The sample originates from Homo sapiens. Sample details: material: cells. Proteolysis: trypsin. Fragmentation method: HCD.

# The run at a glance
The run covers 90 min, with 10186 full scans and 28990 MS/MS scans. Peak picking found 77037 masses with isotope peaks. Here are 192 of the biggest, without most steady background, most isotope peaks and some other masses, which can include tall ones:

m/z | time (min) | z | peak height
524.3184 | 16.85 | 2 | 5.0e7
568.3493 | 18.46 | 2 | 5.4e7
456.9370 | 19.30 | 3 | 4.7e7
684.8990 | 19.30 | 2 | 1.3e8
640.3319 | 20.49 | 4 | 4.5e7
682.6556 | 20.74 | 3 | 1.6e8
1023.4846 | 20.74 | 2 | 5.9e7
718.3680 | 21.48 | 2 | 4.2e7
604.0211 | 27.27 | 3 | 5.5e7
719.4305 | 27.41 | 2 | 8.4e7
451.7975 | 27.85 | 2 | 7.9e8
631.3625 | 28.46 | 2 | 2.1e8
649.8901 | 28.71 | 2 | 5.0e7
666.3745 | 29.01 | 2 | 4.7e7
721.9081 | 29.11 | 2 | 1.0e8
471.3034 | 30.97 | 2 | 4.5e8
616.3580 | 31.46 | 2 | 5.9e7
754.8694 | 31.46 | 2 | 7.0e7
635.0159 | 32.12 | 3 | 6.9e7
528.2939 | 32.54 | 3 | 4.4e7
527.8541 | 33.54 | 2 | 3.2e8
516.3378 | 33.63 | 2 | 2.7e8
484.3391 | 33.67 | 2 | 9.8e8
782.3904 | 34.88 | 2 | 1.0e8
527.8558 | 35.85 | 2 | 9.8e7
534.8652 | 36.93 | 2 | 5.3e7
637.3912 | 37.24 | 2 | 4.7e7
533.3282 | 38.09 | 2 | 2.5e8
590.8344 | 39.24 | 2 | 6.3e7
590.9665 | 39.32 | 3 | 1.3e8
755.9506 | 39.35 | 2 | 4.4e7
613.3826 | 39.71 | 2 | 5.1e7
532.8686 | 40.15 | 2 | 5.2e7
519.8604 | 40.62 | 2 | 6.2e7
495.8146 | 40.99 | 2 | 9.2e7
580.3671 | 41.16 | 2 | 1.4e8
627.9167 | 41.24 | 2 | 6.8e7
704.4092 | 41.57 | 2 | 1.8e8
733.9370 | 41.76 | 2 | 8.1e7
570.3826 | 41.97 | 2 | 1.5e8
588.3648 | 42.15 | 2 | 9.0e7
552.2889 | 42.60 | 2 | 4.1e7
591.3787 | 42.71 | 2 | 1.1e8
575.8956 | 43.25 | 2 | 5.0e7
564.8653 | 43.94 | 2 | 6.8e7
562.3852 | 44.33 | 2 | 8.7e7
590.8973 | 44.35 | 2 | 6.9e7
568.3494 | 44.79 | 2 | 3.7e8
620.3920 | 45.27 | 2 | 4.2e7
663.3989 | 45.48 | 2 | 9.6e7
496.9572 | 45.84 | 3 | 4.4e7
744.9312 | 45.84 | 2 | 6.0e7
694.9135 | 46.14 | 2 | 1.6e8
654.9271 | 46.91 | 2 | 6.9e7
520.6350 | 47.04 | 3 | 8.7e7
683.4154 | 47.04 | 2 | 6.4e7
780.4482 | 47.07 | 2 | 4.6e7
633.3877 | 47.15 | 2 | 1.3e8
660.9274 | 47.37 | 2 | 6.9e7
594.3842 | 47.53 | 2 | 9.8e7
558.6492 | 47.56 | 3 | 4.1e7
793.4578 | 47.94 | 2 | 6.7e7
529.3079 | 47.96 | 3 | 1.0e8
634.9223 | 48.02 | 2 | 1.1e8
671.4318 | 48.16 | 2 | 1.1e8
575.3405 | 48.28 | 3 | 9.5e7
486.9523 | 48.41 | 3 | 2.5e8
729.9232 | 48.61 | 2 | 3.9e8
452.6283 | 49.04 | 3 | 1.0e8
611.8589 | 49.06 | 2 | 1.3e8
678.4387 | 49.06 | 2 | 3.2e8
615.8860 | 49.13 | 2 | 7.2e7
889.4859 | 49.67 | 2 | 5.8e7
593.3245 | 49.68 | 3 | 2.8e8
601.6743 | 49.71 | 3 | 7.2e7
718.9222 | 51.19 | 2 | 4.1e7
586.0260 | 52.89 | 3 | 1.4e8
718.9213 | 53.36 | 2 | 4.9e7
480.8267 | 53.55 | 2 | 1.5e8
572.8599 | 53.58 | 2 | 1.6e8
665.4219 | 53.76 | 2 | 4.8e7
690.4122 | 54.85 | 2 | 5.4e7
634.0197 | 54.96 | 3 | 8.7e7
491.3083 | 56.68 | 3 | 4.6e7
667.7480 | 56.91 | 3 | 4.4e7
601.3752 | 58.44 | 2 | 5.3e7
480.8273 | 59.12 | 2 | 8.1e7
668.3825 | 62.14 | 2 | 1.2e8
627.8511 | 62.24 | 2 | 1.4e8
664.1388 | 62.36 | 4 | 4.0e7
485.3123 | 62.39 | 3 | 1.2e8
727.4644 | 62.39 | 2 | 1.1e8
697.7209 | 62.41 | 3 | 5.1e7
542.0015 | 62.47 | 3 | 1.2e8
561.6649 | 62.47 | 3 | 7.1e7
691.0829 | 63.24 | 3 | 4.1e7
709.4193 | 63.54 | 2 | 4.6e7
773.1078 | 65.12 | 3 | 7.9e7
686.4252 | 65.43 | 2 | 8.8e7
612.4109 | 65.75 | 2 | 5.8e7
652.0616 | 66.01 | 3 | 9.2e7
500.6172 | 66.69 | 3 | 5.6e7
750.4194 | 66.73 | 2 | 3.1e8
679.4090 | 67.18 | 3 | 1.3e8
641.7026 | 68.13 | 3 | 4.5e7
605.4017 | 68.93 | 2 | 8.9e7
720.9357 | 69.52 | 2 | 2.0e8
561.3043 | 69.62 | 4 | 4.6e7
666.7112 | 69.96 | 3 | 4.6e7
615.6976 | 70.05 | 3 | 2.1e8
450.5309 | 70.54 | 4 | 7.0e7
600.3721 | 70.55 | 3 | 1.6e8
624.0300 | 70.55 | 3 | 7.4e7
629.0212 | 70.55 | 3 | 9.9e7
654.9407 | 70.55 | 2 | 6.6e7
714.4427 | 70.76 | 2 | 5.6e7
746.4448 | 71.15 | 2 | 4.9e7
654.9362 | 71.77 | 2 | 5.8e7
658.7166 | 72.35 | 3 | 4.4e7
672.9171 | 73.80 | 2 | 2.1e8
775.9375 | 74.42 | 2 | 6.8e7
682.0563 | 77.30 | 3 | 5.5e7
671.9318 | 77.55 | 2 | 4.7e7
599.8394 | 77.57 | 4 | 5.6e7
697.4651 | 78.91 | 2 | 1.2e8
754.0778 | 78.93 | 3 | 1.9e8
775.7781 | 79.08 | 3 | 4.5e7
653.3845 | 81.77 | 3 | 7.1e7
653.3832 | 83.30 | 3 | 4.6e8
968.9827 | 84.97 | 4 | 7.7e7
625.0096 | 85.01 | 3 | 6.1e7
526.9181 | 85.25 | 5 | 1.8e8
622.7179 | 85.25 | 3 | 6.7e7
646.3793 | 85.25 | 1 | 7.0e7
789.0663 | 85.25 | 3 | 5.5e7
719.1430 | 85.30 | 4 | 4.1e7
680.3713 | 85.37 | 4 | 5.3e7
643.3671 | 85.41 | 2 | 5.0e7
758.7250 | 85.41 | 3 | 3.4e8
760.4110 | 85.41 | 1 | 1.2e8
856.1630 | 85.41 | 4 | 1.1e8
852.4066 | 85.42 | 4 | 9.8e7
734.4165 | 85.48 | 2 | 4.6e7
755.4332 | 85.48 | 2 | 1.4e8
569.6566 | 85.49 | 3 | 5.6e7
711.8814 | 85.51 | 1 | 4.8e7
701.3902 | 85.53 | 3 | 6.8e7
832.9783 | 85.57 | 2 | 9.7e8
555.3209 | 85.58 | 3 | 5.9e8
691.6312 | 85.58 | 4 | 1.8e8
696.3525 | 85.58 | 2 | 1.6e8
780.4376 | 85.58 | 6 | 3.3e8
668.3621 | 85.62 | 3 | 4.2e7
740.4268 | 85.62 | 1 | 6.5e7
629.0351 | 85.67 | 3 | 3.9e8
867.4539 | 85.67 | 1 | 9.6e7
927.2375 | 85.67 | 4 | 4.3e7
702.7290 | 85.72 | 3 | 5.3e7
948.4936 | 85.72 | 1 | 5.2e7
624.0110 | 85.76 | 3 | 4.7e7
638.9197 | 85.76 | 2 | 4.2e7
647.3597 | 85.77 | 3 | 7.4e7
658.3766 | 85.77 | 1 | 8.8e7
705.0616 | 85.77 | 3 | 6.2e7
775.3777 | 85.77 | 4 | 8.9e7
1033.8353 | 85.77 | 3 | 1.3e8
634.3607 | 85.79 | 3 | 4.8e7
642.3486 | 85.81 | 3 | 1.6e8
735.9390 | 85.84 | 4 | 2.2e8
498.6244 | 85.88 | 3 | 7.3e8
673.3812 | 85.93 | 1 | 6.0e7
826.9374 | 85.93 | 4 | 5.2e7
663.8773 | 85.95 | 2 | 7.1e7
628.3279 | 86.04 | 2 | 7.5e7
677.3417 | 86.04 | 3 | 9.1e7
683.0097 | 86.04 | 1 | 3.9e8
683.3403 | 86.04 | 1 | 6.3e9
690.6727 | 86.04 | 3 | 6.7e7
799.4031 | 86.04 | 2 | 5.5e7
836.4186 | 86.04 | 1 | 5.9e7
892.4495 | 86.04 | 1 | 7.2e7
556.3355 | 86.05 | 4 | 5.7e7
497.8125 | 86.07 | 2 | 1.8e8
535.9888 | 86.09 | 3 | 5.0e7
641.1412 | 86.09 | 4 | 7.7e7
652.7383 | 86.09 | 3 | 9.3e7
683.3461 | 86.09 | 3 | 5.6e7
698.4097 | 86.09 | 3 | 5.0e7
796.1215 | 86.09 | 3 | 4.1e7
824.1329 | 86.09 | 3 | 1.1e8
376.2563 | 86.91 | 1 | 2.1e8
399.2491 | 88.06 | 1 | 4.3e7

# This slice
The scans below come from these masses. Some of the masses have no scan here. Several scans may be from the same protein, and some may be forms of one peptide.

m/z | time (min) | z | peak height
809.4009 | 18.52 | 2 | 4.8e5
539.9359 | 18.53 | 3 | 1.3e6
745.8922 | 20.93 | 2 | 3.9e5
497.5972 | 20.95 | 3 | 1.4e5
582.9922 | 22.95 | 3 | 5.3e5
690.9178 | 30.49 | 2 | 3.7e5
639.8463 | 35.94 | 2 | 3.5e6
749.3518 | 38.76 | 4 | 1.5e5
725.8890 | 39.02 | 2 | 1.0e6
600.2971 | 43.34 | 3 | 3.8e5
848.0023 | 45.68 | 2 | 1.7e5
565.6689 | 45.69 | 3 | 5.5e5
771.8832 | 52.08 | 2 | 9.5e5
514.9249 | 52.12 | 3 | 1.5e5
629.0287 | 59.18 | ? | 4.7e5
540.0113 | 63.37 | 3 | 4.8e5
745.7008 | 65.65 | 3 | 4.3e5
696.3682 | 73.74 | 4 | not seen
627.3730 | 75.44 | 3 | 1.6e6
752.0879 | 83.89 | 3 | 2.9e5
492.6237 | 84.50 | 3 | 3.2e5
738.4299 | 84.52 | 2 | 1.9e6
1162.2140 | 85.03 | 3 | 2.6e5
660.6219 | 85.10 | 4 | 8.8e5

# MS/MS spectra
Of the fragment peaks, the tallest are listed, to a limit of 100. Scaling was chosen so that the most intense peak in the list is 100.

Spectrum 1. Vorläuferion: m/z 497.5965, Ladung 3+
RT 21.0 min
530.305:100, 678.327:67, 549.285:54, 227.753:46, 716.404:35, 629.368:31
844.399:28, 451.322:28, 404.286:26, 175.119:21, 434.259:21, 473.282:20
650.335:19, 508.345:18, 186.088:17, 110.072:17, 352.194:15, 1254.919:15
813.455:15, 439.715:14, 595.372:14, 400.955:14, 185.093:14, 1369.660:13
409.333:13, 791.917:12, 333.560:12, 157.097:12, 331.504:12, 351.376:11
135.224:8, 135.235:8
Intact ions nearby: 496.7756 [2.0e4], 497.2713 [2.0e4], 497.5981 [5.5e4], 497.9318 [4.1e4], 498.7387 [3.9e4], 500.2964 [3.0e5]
Assigned peaks:
- y1, 175.119
- y4, 473.282
- y5, 530.305
- y6, 629.368
- y7, 716.404
- y8, 813.455
- b1, 434.259
- b2, 549.285
- b3, 678.327
- b5-H2O, 844.399
- a3, 650.335
- int(VG), 157.097
- int(PS), 185.093
- int(GQ), 186.088
Top hit: [TMTpro]-EDEPSVGQVAR
Certainty: 0.99
Protein: (E3-independent) E2 ubiquitin-conjugating enzyme (UBE2O, Q9C0C9)

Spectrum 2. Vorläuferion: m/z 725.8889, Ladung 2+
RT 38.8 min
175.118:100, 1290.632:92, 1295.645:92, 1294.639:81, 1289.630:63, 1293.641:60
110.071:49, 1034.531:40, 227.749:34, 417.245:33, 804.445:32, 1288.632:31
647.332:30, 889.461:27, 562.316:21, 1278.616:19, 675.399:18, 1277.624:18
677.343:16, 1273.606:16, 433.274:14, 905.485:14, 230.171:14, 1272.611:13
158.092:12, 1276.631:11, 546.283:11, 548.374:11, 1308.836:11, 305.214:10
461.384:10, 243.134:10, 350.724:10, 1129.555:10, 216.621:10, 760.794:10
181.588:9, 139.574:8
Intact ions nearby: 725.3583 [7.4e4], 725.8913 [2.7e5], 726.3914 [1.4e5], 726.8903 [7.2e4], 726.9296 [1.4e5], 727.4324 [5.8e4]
Assigned peaks:
- y1, 175.118
- y3, 417.245
- y4, 546.283
- y5, 647.332
- y7, 889.461
- b1, 433.274
- b2, 562.316
- b3, 675.399
- b4, 804.445
- b5, 905.485
- b6, 1034.531
- y1-NH3, 158.092
- cleaved tag, 305.214
Top hit: [TMTpro]-QELETELER
Certainty: 0.99
Protein: Golgin subfamily A member 5 (GOLGA5, Q8TBA6)

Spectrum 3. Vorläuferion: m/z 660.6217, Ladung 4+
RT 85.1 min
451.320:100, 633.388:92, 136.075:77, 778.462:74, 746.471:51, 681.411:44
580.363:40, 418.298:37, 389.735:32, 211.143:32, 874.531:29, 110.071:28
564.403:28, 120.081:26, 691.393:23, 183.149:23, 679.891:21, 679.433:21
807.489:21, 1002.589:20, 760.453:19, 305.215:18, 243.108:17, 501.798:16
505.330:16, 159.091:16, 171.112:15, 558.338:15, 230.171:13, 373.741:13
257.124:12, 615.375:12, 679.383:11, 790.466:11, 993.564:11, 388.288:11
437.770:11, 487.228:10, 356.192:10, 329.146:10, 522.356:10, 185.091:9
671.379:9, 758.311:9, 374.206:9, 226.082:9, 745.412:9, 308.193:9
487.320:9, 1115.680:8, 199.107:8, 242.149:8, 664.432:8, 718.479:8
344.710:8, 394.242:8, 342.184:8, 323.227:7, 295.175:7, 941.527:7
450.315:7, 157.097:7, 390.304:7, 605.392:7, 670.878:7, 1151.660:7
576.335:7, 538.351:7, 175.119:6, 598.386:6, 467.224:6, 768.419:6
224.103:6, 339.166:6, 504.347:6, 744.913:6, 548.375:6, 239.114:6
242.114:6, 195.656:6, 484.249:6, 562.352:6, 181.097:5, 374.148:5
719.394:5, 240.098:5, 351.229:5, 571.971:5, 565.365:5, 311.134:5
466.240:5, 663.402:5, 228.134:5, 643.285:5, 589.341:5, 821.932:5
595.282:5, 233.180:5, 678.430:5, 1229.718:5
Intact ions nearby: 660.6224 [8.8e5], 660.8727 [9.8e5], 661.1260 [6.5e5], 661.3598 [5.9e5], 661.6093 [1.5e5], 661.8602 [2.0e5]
Assigned peaks:
- y1, 451.320
- y2, 580.363
- y3, 681.411
- y4, 778.462
- y4++, 389.735
- y5, 941.527
- y7, 1151.660
- y7++, 576.335
- b1, 418.298
- b2, 505.330
- b3, 633.388
- b4, 746.471
- b5, 874.531
- b6, 1002.589
- b7, 1115.680
- b8, 1229.718
- y2-H2O, 562.352
- y3-H2O, 663.402
- y4-H2O, 760.453
- b2-H2O, 487.320
- b3-H2O, 615.375
- a1, 390.304
- a3, 605.392
- a4, 718.479
- int(PT-CO), 171.112
- int(PT-H2O), 181.097
- int(PL-CO), 183.149
- int(PT), 199.107
- int(PL), 211.143
- int(LN), 228.134
- int(QI), 242.149
- int(NQ), 243.108
- int(QQ), 257.124
- int(MPL), 342.184
- int(QLN), 356.192
- int(NQM), 374.148
- int(PLY), 374.206
- int(QQLN), 484.249
- imm. Y, 136.075
- cleaved tag, 305.215
Top hit: [TMTpro]-ISQIQQLNQMPLYPTEK[TMTpro]
Certainty: 0.99
Protein: RNA helicase aquarius (AQR, O60306)

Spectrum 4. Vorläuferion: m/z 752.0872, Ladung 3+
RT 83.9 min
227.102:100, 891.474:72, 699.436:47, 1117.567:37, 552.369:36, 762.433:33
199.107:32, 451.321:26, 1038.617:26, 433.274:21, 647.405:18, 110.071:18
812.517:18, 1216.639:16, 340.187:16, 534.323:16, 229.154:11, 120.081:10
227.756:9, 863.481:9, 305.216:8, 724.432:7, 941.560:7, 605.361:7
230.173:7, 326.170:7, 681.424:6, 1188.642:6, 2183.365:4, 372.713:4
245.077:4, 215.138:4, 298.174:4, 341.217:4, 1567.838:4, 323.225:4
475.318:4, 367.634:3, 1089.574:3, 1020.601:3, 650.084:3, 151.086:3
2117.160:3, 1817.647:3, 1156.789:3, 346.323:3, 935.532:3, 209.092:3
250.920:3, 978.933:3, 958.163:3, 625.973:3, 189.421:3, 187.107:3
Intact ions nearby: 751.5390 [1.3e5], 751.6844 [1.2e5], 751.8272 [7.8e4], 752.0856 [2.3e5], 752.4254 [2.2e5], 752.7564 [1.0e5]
Assigned peaks:
- y1, 451.321
- y2, 552.369
- y3, 699.436
- y4, 812.517
- y5, 941.560
- y6, 1038.617
- b1, 433.274
- b2, 534.323
- b3, 647.405
- b4, 762.433
- b5, 891.474
- b7, 1117.567
- b8, 1216.639
- y3-H2O, 681.424
- y3-H2O++, 341.217
- y6-H2O, 1020.601
- a5, 863.481
- a7, 1089.574
- a8, 1188.642
- int(EP-CO), 199.107
- int(EP-H2O), 209.092
- int(TL), 215.138
- int(EP), 227.102
- int(DE), 245.077
- int(PEV), 326.170
- int(PEI), 340.187
- imm. F, 120.081
- cleaved tag, 305.216
Top hit: [TMTpro]-QTLDEPEVPEIFTK[TMTpro]
Certainty: 0.99
Protein: Zinc finger CCHC domain-containing protein 8 (ZCCHC8, Q6NZY4)

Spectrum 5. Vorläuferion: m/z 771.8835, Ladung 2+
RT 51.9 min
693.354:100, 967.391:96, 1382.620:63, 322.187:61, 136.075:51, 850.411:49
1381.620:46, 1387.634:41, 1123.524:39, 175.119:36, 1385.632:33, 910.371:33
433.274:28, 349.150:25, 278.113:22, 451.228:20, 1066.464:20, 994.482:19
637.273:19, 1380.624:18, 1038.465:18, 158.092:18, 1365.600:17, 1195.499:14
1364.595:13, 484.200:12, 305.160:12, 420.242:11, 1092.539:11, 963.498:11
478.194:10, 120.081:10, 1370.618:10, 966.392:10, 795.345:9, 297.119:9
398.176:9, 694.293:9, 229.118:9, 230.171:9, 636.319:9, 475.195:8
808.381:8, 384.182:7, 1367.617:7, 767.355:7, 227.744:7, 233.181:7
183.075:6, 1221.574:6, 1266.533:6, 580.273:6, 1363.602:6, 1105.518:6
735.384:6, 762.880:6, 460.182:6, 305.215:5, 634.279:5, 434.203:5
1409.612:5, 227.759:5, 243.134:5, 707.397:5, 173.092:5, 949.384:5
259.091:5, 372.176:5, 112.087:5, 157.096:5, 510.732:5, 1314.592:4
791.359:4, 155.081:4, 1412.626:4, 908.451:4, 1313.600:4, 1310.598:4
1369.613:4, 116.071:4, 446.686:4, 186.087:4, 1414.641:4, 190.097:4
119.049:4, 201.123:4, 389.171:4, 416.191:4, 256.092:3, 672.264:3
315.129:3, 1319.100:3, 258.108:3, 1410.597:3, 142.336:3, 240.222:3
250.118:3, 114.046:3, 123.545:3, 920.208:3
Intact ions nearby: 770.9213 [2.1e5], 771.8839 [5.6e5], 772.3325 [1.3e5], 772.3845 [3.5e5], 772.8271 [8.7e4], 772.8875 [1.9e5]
Assigned peaks:
- y1, 175.119
- y2, 322.187
- y3, 451.228
- y4, 580.273
- y5, 693.354
- y6, 808.381
- y8, 994.482
- y9, 1123.524
- b1, 420.242
- b3, 636.319
- b4, 735.384
- b5, 850.411
- b6, 963.498
- b7, 1092.539
- b8, 1221.574
- y1-NH3, 158.092
- y2-NH3, 305.160
- y3-NH3, 434.203
- y6-NH3, 791.359
- y9-H2O, 1105.518
- prec-H2O++, 762.880
- int(LEE), 372.176
- imm. R-NH3, 112.087
- imm. F, 120.081
- cleaved tag, 305.215
Top hit: [TMTpro]-DESVDLEEFR
Certainty: 0.99
Protein: Microprocessor complex subunit DGCR8 (DGCR8, Q8WYQ5)

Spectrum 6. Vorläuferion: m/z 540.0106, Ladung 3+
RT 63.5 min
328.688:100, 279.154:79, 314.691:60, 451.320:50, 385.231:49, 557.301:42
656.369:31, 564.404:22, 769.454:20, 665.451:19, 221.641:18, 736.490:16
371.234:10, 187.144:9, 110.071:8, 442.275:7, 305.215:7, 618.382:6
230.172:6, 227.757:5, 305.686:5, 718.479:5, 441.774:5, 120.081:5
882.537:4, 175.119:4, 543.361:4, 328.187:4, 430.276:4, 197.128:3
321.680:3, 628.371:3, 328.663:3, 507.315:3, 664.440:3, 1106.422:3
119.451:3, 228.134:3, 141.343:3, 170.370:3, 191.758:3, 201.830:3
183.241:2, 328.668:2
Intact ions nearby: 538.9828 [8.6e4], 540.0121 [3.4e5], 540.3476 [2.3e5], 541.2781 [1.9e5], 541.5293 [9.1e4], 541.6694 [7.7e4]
Assigned peaks:
- y1, 451.320
- y2, 564.404
- y3, 665.451
- y4, 736.490
- b1, 442.275
- b1++, 221.641
- b2, 557.301
- b2++, 279.154
- b3, 656.369
- b3++, 328.688
- b4, 769.454
- b4++, 385.231
- b5, 882.537
- b5++, 441.774
- y4-H2O, 718.479
- a3, 628.371
- int(DVL), 328.187
- imm. H, 110.071
- cleaved tag, 305.215
Top hit: [TMTpro]-HDVLLATLK[TMTpro]
Certainty: 0.99
Protein: Transport and Golgi organization protein 6 homolog (TANGO6, Q9C0B7)

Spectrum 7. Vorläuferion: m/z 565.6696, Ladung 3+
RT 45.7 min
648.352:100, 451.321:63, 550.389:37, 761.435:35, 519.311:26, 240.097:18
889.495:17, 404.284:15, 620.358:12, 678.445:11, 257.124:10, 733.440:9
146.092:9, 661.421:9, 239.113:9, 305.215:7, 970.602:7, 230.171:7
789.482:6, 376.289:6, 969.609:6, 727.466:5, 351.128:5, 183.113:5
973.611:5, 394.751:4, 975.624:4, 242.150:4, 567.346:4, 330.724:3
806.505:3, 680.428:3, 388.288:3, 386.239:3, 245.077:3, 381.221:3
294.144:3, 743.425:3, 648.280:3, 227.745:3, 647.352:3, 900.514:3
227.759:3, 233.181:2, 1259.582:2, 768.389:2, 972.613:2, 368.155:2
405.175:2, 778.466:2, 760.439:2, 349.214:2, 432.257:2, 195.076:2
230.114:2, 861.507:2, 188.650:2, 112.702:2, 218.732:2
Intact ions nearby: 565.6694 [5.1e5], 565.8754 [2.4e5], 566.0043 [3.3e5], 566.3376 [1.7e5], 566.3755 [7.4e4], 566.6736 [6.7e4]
Assigned peaks:
- y1, 451.321
- y2, 550.389
- y3, 678.445
- y4, 806.505
- b1, 404.284
- b2, 519.311
- b3, 648.352
- b4, 761.435
- b5, 889.495
- y3-NH3, 661.421
- y4-NH3, 789.482
- b4-H2O, 743.425
- a1, 376.289
- a3, 620.358
- a4, 733.440
- int(LQ), 242.150
- int(DE), 245.077
- int(QQ), 257.124
- cleaved tag, 305.215
Top hit: [TMTpro]-VDELQQQVK[TMTpro]
Certainty: 0.99
Protein: Golgin subfamily A member 5 (GOLGA5, Q8TBA6)

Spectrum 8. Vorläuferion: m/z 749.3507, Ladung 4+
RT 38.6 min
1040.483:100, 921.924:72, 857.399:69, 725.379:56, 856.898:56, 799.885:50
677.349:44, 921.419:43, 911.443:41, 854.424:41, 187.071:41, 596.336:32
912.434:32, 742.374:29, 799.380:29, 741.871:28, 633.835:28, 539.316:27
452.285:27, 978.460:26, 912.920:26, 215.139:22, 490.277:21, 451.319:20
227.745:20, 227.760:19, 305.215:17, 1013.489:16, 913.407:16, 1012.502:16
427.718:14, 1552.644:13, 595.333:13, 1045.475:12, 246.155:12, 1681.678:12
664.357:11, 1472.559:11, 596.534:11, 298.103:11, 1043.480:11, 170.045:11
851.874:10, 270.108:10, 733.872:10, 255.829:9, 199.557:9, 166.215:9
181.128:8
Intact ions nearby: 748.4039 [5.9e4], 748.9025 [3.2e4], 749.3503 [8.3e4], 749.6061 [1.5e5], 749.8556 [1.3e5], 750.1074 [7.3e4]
Assigned peaks:
- y1, 451.319
- y5++, 490.277
- y8++, 633.835
- y9++, 677.349
- y10++, 741.871
- y11++, 799.380
- y12++, 856.898
- y13++, 921.419
- b1, 452.285
- b2, 539.316
- b3, 596.336
- b4, 725.379
- b5, 854.424
- b6, 911.443
- b7, 1040.483
- int(GE), 187.071
- cleaved tag, 305.215
- y10++ 13C, 742.374
- y11++ 13C, 799.885
- y12++ 13C, 857.399
- y13++ 13C, 921.924
Top hit: [TMTpro]-FSGEEGEIEDDESGTENREEK[TMTpro]
Certainty: 0.99
Protein: Thyroid hormone receptor-associated protein 3 (THRAP3, Q9Y2W1)

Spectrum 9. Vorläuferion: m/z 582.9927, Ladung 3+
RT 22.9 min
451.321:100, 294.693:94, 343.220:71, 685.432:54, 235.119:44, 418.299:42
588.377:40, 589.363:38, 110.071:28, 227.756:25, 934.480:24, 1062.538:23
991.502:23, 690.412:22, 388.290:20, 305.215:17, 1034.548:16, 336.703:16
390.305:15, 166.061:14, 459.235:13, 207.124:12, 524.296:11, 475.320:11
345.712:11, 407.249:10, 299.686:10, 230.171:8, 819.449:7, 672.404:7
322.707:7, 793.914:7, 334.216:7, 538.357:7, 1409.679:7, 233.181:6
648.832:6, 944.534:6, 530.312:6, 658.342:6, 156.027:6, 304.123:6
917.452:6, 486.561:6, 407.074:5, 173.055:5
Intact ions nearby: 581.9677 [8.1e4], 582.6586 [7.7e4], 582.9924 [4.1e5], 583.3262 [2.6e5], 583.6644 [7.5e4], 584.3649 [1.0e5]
Assigned peaks:
- y1, 451.321
- y2, 588.377
- y2++, 294.693
- y3, 685.432
- y3++, 343.220
- y5++, 407.249
- b1, 418.299
- b2, 475.320
- b3, 589.363
- b4, 690.412
- b5, 819.449
- b6, 934.480
- b7, 991.502
- b8, 1062.538
- b10++, 648.832
- b4-H2O, 672.404
- b6-NH3, 917.452
- a1, 390.305
- a8, 1034.548
- int(DG), 173.055
- int(PH-CO), 207.124
- int(PH), 235.119
- imm. H, 110.071
- cleaved tag, 305.215
Top hit: [TMTpro]-IGNTEDGAPHK[TMTpro]
Certainty: 0.99
Protein: (E3-independent) E2 ubiquitin-conjugating enzyme (UBE2O, Q9C0C9)

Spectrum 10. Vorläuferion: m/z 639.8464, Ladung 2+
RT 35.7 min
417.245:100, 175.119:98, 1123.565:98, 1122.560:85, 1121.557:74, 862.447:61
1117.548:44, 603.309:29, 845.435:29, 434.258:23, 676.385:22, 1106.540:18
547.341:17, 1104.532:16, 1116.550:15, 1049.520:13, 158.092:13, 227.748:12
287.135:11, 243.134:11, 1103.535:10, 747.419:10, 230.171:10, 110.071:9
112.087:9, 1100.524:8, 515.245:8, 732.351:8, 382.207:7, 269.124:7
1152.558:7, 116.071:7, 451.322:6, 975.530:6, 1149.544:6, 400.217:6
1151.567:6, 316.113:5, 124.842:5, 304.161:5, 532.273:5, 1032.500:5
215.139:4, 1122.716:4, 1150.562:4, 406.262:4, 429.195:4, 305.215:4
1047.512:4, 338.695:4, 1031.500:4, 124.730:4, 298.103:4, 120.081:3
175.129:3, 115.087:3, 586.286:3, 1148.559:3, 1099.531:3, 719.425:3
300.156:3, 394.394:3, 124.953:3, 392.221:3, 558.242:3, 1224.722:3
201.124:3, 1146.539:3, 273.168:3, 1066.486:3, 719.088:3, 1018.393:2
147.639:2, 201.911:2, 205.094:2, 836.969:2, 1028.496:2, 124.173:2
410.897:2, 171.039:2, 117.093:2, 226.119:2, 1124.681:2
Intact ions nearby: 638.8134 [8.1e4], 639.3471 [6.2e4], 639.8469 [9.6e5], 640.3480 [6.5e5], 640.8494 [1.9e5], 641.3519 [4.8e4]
Assigned peaks:
- y1, 175.119
- y2, 304.161
- y3, 417.245
- y4, 532.273
- y5, 603.309
- y6, 732.351
- y7, 845.435
- b1, 434.258
- b2, 547.341
- b3, 676.385
- b4, 747.419
- b5, 862.447
- b6, 975.530
- y1-NH3, 158.092
- y2-NH3, 287.135
- y3-NH3, 400.217
- y4-NH3, 515.245
- y5-NH3, 586.286
- a1, 406.262
- a4, 719.425
- int(IE-CO), 215.139
- int(IE), 243.134
- int(EAD-H2O), 298.103
- int(ADL), 300.156
- int(EAD), 316.113
- int(IEAD), 429.195
- imm. R-NH3, 112.087
- cleaved tag, 305.215
Top hit: [TMTpro]-EIEADLER
Certainty: 0.99
Protein: Kinetochore protein Spc24 (SPC24, Q8NBT2)

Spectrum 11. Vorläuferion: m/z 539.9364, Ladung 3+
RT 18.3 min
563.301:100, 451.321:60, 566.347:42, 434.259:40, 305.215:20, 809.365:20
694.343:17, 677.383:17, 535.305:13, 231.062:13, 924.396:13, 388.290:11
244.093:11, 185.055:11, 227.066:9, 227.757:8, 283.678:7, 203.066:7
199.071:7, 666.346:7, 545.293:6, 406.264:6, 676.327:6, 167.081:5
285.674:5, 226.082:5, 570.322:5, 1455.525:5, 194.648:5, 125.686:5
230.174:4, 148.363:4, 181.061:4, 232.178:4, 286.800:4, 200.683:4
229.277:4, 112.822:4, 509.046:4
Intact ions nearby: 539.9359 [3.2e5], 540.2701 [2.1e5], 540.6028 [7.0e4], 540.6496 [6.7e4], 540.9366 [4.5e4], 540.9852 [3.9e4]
Assigned peaks:
- y1, 451.321
- y2, 566.347
- y2++, 283.678
- b1, 434.259
- b2, 563.301
- b3, 694.343
- b4, 809.365
- b5, 924.396
- y3-NH3, 677.383
- b2-H2O, 545.293
- b3-H2O, 676.327
- a1, 406.264
- a2, 535.305
- a3, 666.346
- int(DD-CO), 203.066
- int(DD), 231.062
- int(DQ), 244.093
- cleaved tag, 305.215
Top hit: [TMTpro]-EEMDDQDK[TMTpro]
Certainty: 0.99
Protein: Thyroid hormone receptor-associated protein 3 (THRAP3, Q9Y2W1)

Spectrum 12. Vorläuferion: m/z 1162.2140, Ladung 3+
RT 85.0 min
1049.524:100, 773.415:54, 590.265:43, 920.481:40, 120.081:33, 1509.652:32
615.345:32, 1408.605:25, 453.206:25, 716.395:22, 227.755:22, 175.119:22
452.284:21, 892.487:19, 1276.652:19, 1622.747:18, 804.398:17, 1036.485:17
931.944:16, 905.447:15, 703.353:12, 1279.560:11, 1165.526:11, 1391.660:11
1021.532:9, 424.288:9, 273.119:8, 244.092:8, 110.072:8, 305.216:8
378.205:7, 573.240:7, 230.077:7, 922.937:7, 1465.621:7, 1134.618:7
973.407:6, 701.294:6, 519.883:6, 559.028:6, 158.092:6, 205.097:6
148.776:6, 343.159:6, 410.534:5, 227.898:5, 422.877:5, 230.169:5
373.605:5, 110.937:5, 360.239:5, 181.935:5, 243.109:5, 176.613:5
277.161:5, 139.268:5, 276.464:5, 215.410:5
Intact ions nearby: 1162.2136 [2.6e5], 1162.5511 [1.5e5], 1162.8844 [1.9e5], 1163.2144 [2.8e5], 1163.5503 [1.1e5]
Assigned peaks:
- y1, 175.119
- y3, 453.206
- y4, 590.265
- y5, 703.353
- y6, 804.398
- y7, 905.447
- y8, 1036.485
- y9, 1165.526
- y10, 1279.560
- y11, 1408.605
- y12, 1509.652
- y13, 1622.747
- b1, 452.284
- b2, 615.345
- b3, 716.395
- b4, 773.415
- b5, 920.481
- b6, 1049.524
- b8, 1276.652
- b9, 1391.660
- y1-NH3, 158.092
- y2-NH3, 273.119
- y4-NH3, 573.240
- a1, 424.288
- a5, 892.487
- a6, 1021.532
- int(GF), 205.097
- int(ND), 230.077
- int(GNA), 243.109
- int(DQ), 244.092
- int(IND), 343.159
- imm. H, 110.072
- imm. F, 120.081
- cleaved tag, 305.216
Top hit: [TMTpro]-FYTGFEINDQTGNALTENEMTTIHYDR
Certainty: 0.99
Protein: RNA helicase aquarius (AQR, O60306)

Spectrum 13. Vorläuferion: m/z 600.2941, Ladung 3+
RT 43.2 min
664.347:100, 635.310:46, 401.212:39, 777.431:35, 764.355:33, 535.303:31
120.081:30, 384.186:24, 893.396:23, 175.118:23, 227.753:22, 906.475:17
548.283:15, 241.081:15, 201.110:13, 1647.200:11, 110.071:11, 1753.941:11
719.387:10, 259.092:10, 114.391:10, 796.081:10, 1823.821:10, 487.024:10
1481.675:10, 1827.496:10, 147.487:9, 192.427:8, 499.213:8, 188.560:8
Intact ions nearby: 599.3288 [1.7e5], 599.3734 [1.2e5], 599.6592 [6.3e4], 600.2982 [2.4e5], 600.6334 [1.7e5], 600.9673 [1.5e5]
Assigned peaks:
- y1, 175.118
- y3, 401.212
- y3++, 201.110
- y4, 548.283
- y5, 635.310
- y6, 764.355
- y7, 893.396
- b2, 535.303
- b3, 664.347
- b4, 777.431
- b5, 906.475
- y3-NH3, 384.186
- int(EE-H2O), 241.081
- int(EE), 259.092
- imm. F, 120.081
Top hit: [TMTpro]-TEELEEESFPER
Certainty: 0.99
Protein: Thyroid hormone receptor-associated protein 3 (THRAP3, Q9Y2W1)

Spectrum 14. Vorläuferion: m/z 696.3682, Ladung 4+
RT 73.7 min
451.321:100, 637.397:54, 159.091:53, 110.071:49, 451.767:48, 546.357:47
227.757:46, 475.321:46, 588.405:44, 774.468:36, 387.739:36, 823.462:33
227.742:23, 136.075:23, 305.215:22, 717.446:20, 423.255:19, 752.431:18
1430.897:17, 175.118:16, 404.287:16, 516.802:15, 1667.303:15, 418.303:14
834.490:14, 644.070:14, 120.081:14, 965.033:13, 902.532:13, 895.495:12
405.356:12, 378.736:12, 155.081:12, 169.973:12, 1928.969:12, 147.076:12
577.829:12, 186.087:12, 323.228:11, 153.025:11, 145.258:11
Assigned peaks:
- y1, 451.321
- y2, 637.397
- y3, 752.431
- y4, 823.462
- b2, 475.321
- b3, 588.405
- b4, 717.446
- b5, 774.468
- b7, 902.532
- int(GAG), 186.087
- imm. W, 159.091
- cleaved tag, 305.215
Top hit: [TMTpro]-GILEGAGAGAAGGSDAEVTAADWK[TMTpro]
Certainty: 0.90
Protein: Transport and Golgi organization protein 6 homolog (TANGO6, Q9C0B7)

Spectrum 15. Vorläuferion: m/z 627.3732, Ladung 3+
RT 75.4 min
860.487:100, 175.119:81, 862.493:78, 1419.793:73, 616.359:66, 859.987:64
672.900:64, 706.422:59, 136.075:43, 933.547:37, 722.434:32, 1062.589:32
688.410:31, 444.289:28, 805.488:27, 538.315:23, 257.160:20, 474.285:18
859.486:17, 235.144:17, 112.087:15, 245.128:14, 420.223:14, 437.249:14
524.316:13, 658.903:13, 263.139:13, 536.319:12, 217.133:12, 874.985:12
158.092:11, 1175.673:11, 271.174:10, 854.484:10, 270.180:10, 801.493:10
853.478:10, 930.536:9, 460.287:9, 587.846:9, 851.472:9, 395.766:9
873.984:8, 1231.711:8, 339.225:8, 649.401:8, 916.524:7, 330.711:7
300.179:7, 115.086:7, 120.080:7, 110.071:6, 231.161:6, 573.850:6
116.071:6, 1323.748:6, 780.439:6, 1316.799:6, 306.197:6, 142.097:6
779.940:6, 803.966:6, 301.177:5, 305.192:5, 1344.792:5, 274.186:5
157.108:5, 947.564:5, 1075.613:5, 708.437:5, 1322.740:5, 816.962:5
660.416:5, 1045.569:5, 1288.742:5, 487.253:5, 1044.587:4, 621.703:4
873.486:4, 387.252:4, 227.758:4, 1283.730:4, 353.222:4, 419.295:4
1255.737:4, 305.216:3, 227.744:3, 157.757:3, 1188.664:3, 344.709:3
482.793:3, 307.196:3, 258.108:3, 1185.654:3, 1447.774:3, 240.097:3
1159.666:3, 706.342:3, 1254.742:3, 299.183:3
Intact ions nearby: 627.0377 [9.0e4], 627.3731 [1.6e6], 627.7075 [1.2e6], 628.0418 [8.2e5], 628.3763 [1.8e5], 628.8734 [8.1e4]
Assigned peaks:
- y1, 175.119
- y2, 274.186
- y3, 437.249
- y4, 536.319
- y5, 649.401
- y6, 706.422
- y7, 805.488
- y8, 933.547
- y9, 1062.589
- y10, 1175.673
- y11, 1322.740
- y12, 1419.793
- b1++, 231.161
- b3++, 353.222
- b5, 947.564
- b5++, 474.285
- b6, 1075.613
- b6++, 538.315
- b7++, 587.846
- b8, 1231.711
- b8++, 616.359
- b9, 1344.792
- b9++, 672.900
- b10++, 722.434
- b11++, 803.966
- y1-H2O, 157.108
- y1-NH3, 158.092
- y2-NH3, 257.160
- y3-NH3, 420.223
- y8-NH3, 916.524
- y9-H2O, 1044.587
- y9-NH3, 1045.569
- b2-NH3++, 271.174
- b3-NH3, 688.410
- b3-NH3++, 344.709
- b4-NH3, 801.493
- b5-NH3, 930.536
- a9, 1316.799
- prec-NH3+++, 621.703
- int(PF-CO), 217.133
- int(VY-CO), 235.144
- int(EQ-H2O), 240.097
- int(PF), 245.128
- int(EQ), 258.108
- int(VY), 263.139
- int(VGL), 270.180
- int(PFIE), 487.253
- imm. R-NH3, 112.087
- imm. F, 120.080
- imm. Y, 136.075
- cleaved tag, 305.216
- y11 13C, 1323.748
Top hit: [TMTpro]-RPFIEQVGLVYVR
Certainty: 0.99
Protein: RNA helicase aquarius (AQR, O60306)

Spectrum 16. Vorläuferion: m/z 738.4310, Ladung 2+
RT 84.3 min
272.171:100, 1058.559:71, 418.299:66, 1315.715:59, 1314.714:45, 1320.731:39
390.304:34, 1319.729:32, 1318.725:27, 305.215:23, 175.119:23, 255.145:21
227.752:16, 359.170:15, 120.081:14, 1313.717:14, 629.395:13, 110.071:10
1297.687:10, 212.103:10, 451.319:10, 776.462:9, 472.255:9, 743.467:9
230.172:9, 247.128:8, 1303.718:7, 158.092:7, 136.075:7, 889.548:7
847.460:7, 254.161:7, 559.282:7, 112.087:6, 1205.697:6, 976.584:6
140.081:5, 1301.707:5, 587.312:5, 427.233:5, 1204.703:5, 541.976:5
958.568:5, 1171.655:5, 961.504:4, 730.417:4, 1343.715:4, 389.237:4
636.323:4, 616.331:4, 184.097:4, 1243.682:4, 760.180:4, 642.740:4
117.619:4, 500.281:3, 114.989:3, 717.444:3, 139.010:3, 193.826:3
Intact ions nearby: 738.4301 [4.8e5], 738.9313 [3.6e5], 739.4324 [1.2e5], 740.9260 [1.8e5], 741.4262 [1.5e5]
Assigned peaks:
- y1, 175.119
- y2, 272.171
- y4, 500.281
- y5, 587.312
- y7, 847.460
- y8, 961.504
- y9, 1058.559
- b1, 418.299
- b3, 629.395
- b4, 776.462
- b5, 889.548
- b6, 976.584
- b8, 1204.703
- y1-NH3, 158.092
- y2-H2O, 254.161
- y2-NH3, 255.145
- y8-H2O++, 472.255
- b6-H2O, 958.568
- a1, 390.304
- int(PN), 212.103
- int(PNF), 359.170
- int(PNFLS), 559.282
- imm. R-NH3, 112.087
- imm. F, 120.081
- cleaved tag, 305.215
- b8 13C, 1205.697
Top hit: [TMTpro]-LPNFLSVEPR
Certainty: 0.99
Protein: RNA polymerase-associated protein LEO1 (LEO1, Q8WVC0)

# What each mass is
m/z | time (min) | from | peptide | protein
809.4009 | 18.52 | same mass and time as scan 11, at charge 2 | [TMTpro]-EEMDDQDK[TMTpro] | THRAP3
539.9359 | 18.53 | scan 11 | [TMTpro]-EEMDDQDK[TMTpro] | THRAP3
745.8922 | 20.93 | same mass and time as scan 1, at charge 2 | [TMTpro]-EDEPSVGQVAR | UBE2O
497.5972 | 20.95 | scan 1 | [TMTpro]-EDEPSVGQVAR | UBE2O
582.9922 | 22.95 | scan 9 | [TMTpro]-IGNTEDGAPHK[TMTpro] | UBE2O
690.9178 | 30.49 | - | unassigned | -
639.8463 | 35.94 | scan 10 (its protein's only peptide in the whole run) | [TMTpro]-EIEADLER | SPC24 (rests on one peptide)
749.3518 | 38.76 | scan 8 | [TMTpro]-FSGEEGEIEDDESGTENREEK[TMTpro] | THRAP3
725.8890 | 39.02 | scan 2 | [TMTpro]-QELETELER | GOLGA5
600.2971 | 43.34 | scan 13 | [TMTpro]-TEELEEESFPER | THRAP3
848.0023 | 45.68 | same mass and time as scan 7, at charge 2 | [TMTpro]-VDELQQQVK[TMTpro] | GOLGA5
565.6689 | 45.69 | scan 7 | [TMTpro]-VDELQQQVK[TMTpro] | GOLGA5
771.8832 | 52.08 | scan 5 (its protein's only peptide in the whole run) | [TMTpro]-DESVDLEEFR | DGCR8 (rests on one peptide)
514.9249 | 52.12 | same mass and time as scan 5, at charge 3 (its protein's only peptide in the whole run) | [TMTpro]-DESVDLEEFR | DGCR8 (rests on one peptide)
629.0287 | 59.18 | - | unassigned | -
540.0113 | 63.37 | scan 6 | [TMTpro]-HDVLLATLK[TMTpro] | TANGO6
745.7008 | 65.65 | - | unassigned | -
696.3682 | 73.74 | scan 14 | [TMTpro]-GILEGAGAGAAGGSDAEVTAADWK[TMTpro] | TANGO6
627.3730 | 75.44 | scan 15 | [TMTpro]-RPFIEQVGLVYVR | AQR
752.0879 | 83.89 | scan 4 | [TMTpro]-QTLDEPEVPEIFTK[TMTpro] | ZCCHC8
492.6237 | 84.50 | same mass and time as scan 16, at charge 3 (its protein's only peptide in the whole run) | [TMTpro]-LPNFLSVEPR | LEO1 (rests on one peptide)
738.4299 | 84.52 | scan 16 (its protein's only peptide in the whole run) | [TMTpro]-LPNFLSVEPR | LEO1 (rests on one peptide)
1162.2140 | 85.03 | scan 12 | [TMTpro]-FYTGFEINDQTGNALTENEMTTIHYDR | AQR
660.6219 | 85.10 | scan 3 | [TMTpro]-ISQIQQLNQMPLYPTEK[TMTpro] | AQR

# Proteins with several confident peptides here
- Scans 1 and 9: 2 peptides of (E3-independent) E2 ubiquitin-conjugating enzyme (UBE2O, Q9C0C9). These scans cover residues 662-683 of its 1292 residues.
- Scans 2 and 7: 2 peptides of Golgin subfamily A member 5 (GOLGA5, Q8TBA6). These scans cover residues 407-415 and 529-537 of its 731 residues.
- Scans 3, 12 and 15: 3 peptides of RNA helicase aquarius (AQR, O60306). These scans cover residues 307-333, 415-431 and 581-593 of its 1485 residues.
- Scans 6 and 14: 2 peptides of Transport and Golgi organization protein 6 homolog (TANGO6, Q9C0B7). These scans cover residues 43-51 and 325-348 of its 1094 residues.
- Scans 8, 11 and 13: 3 peptides of Thyroid hormone receptor-associated protein 3 (THRAP3, Q9Y2W1). These scans cover residues 428-435, 487-498 and 927-947 of its 955 residues.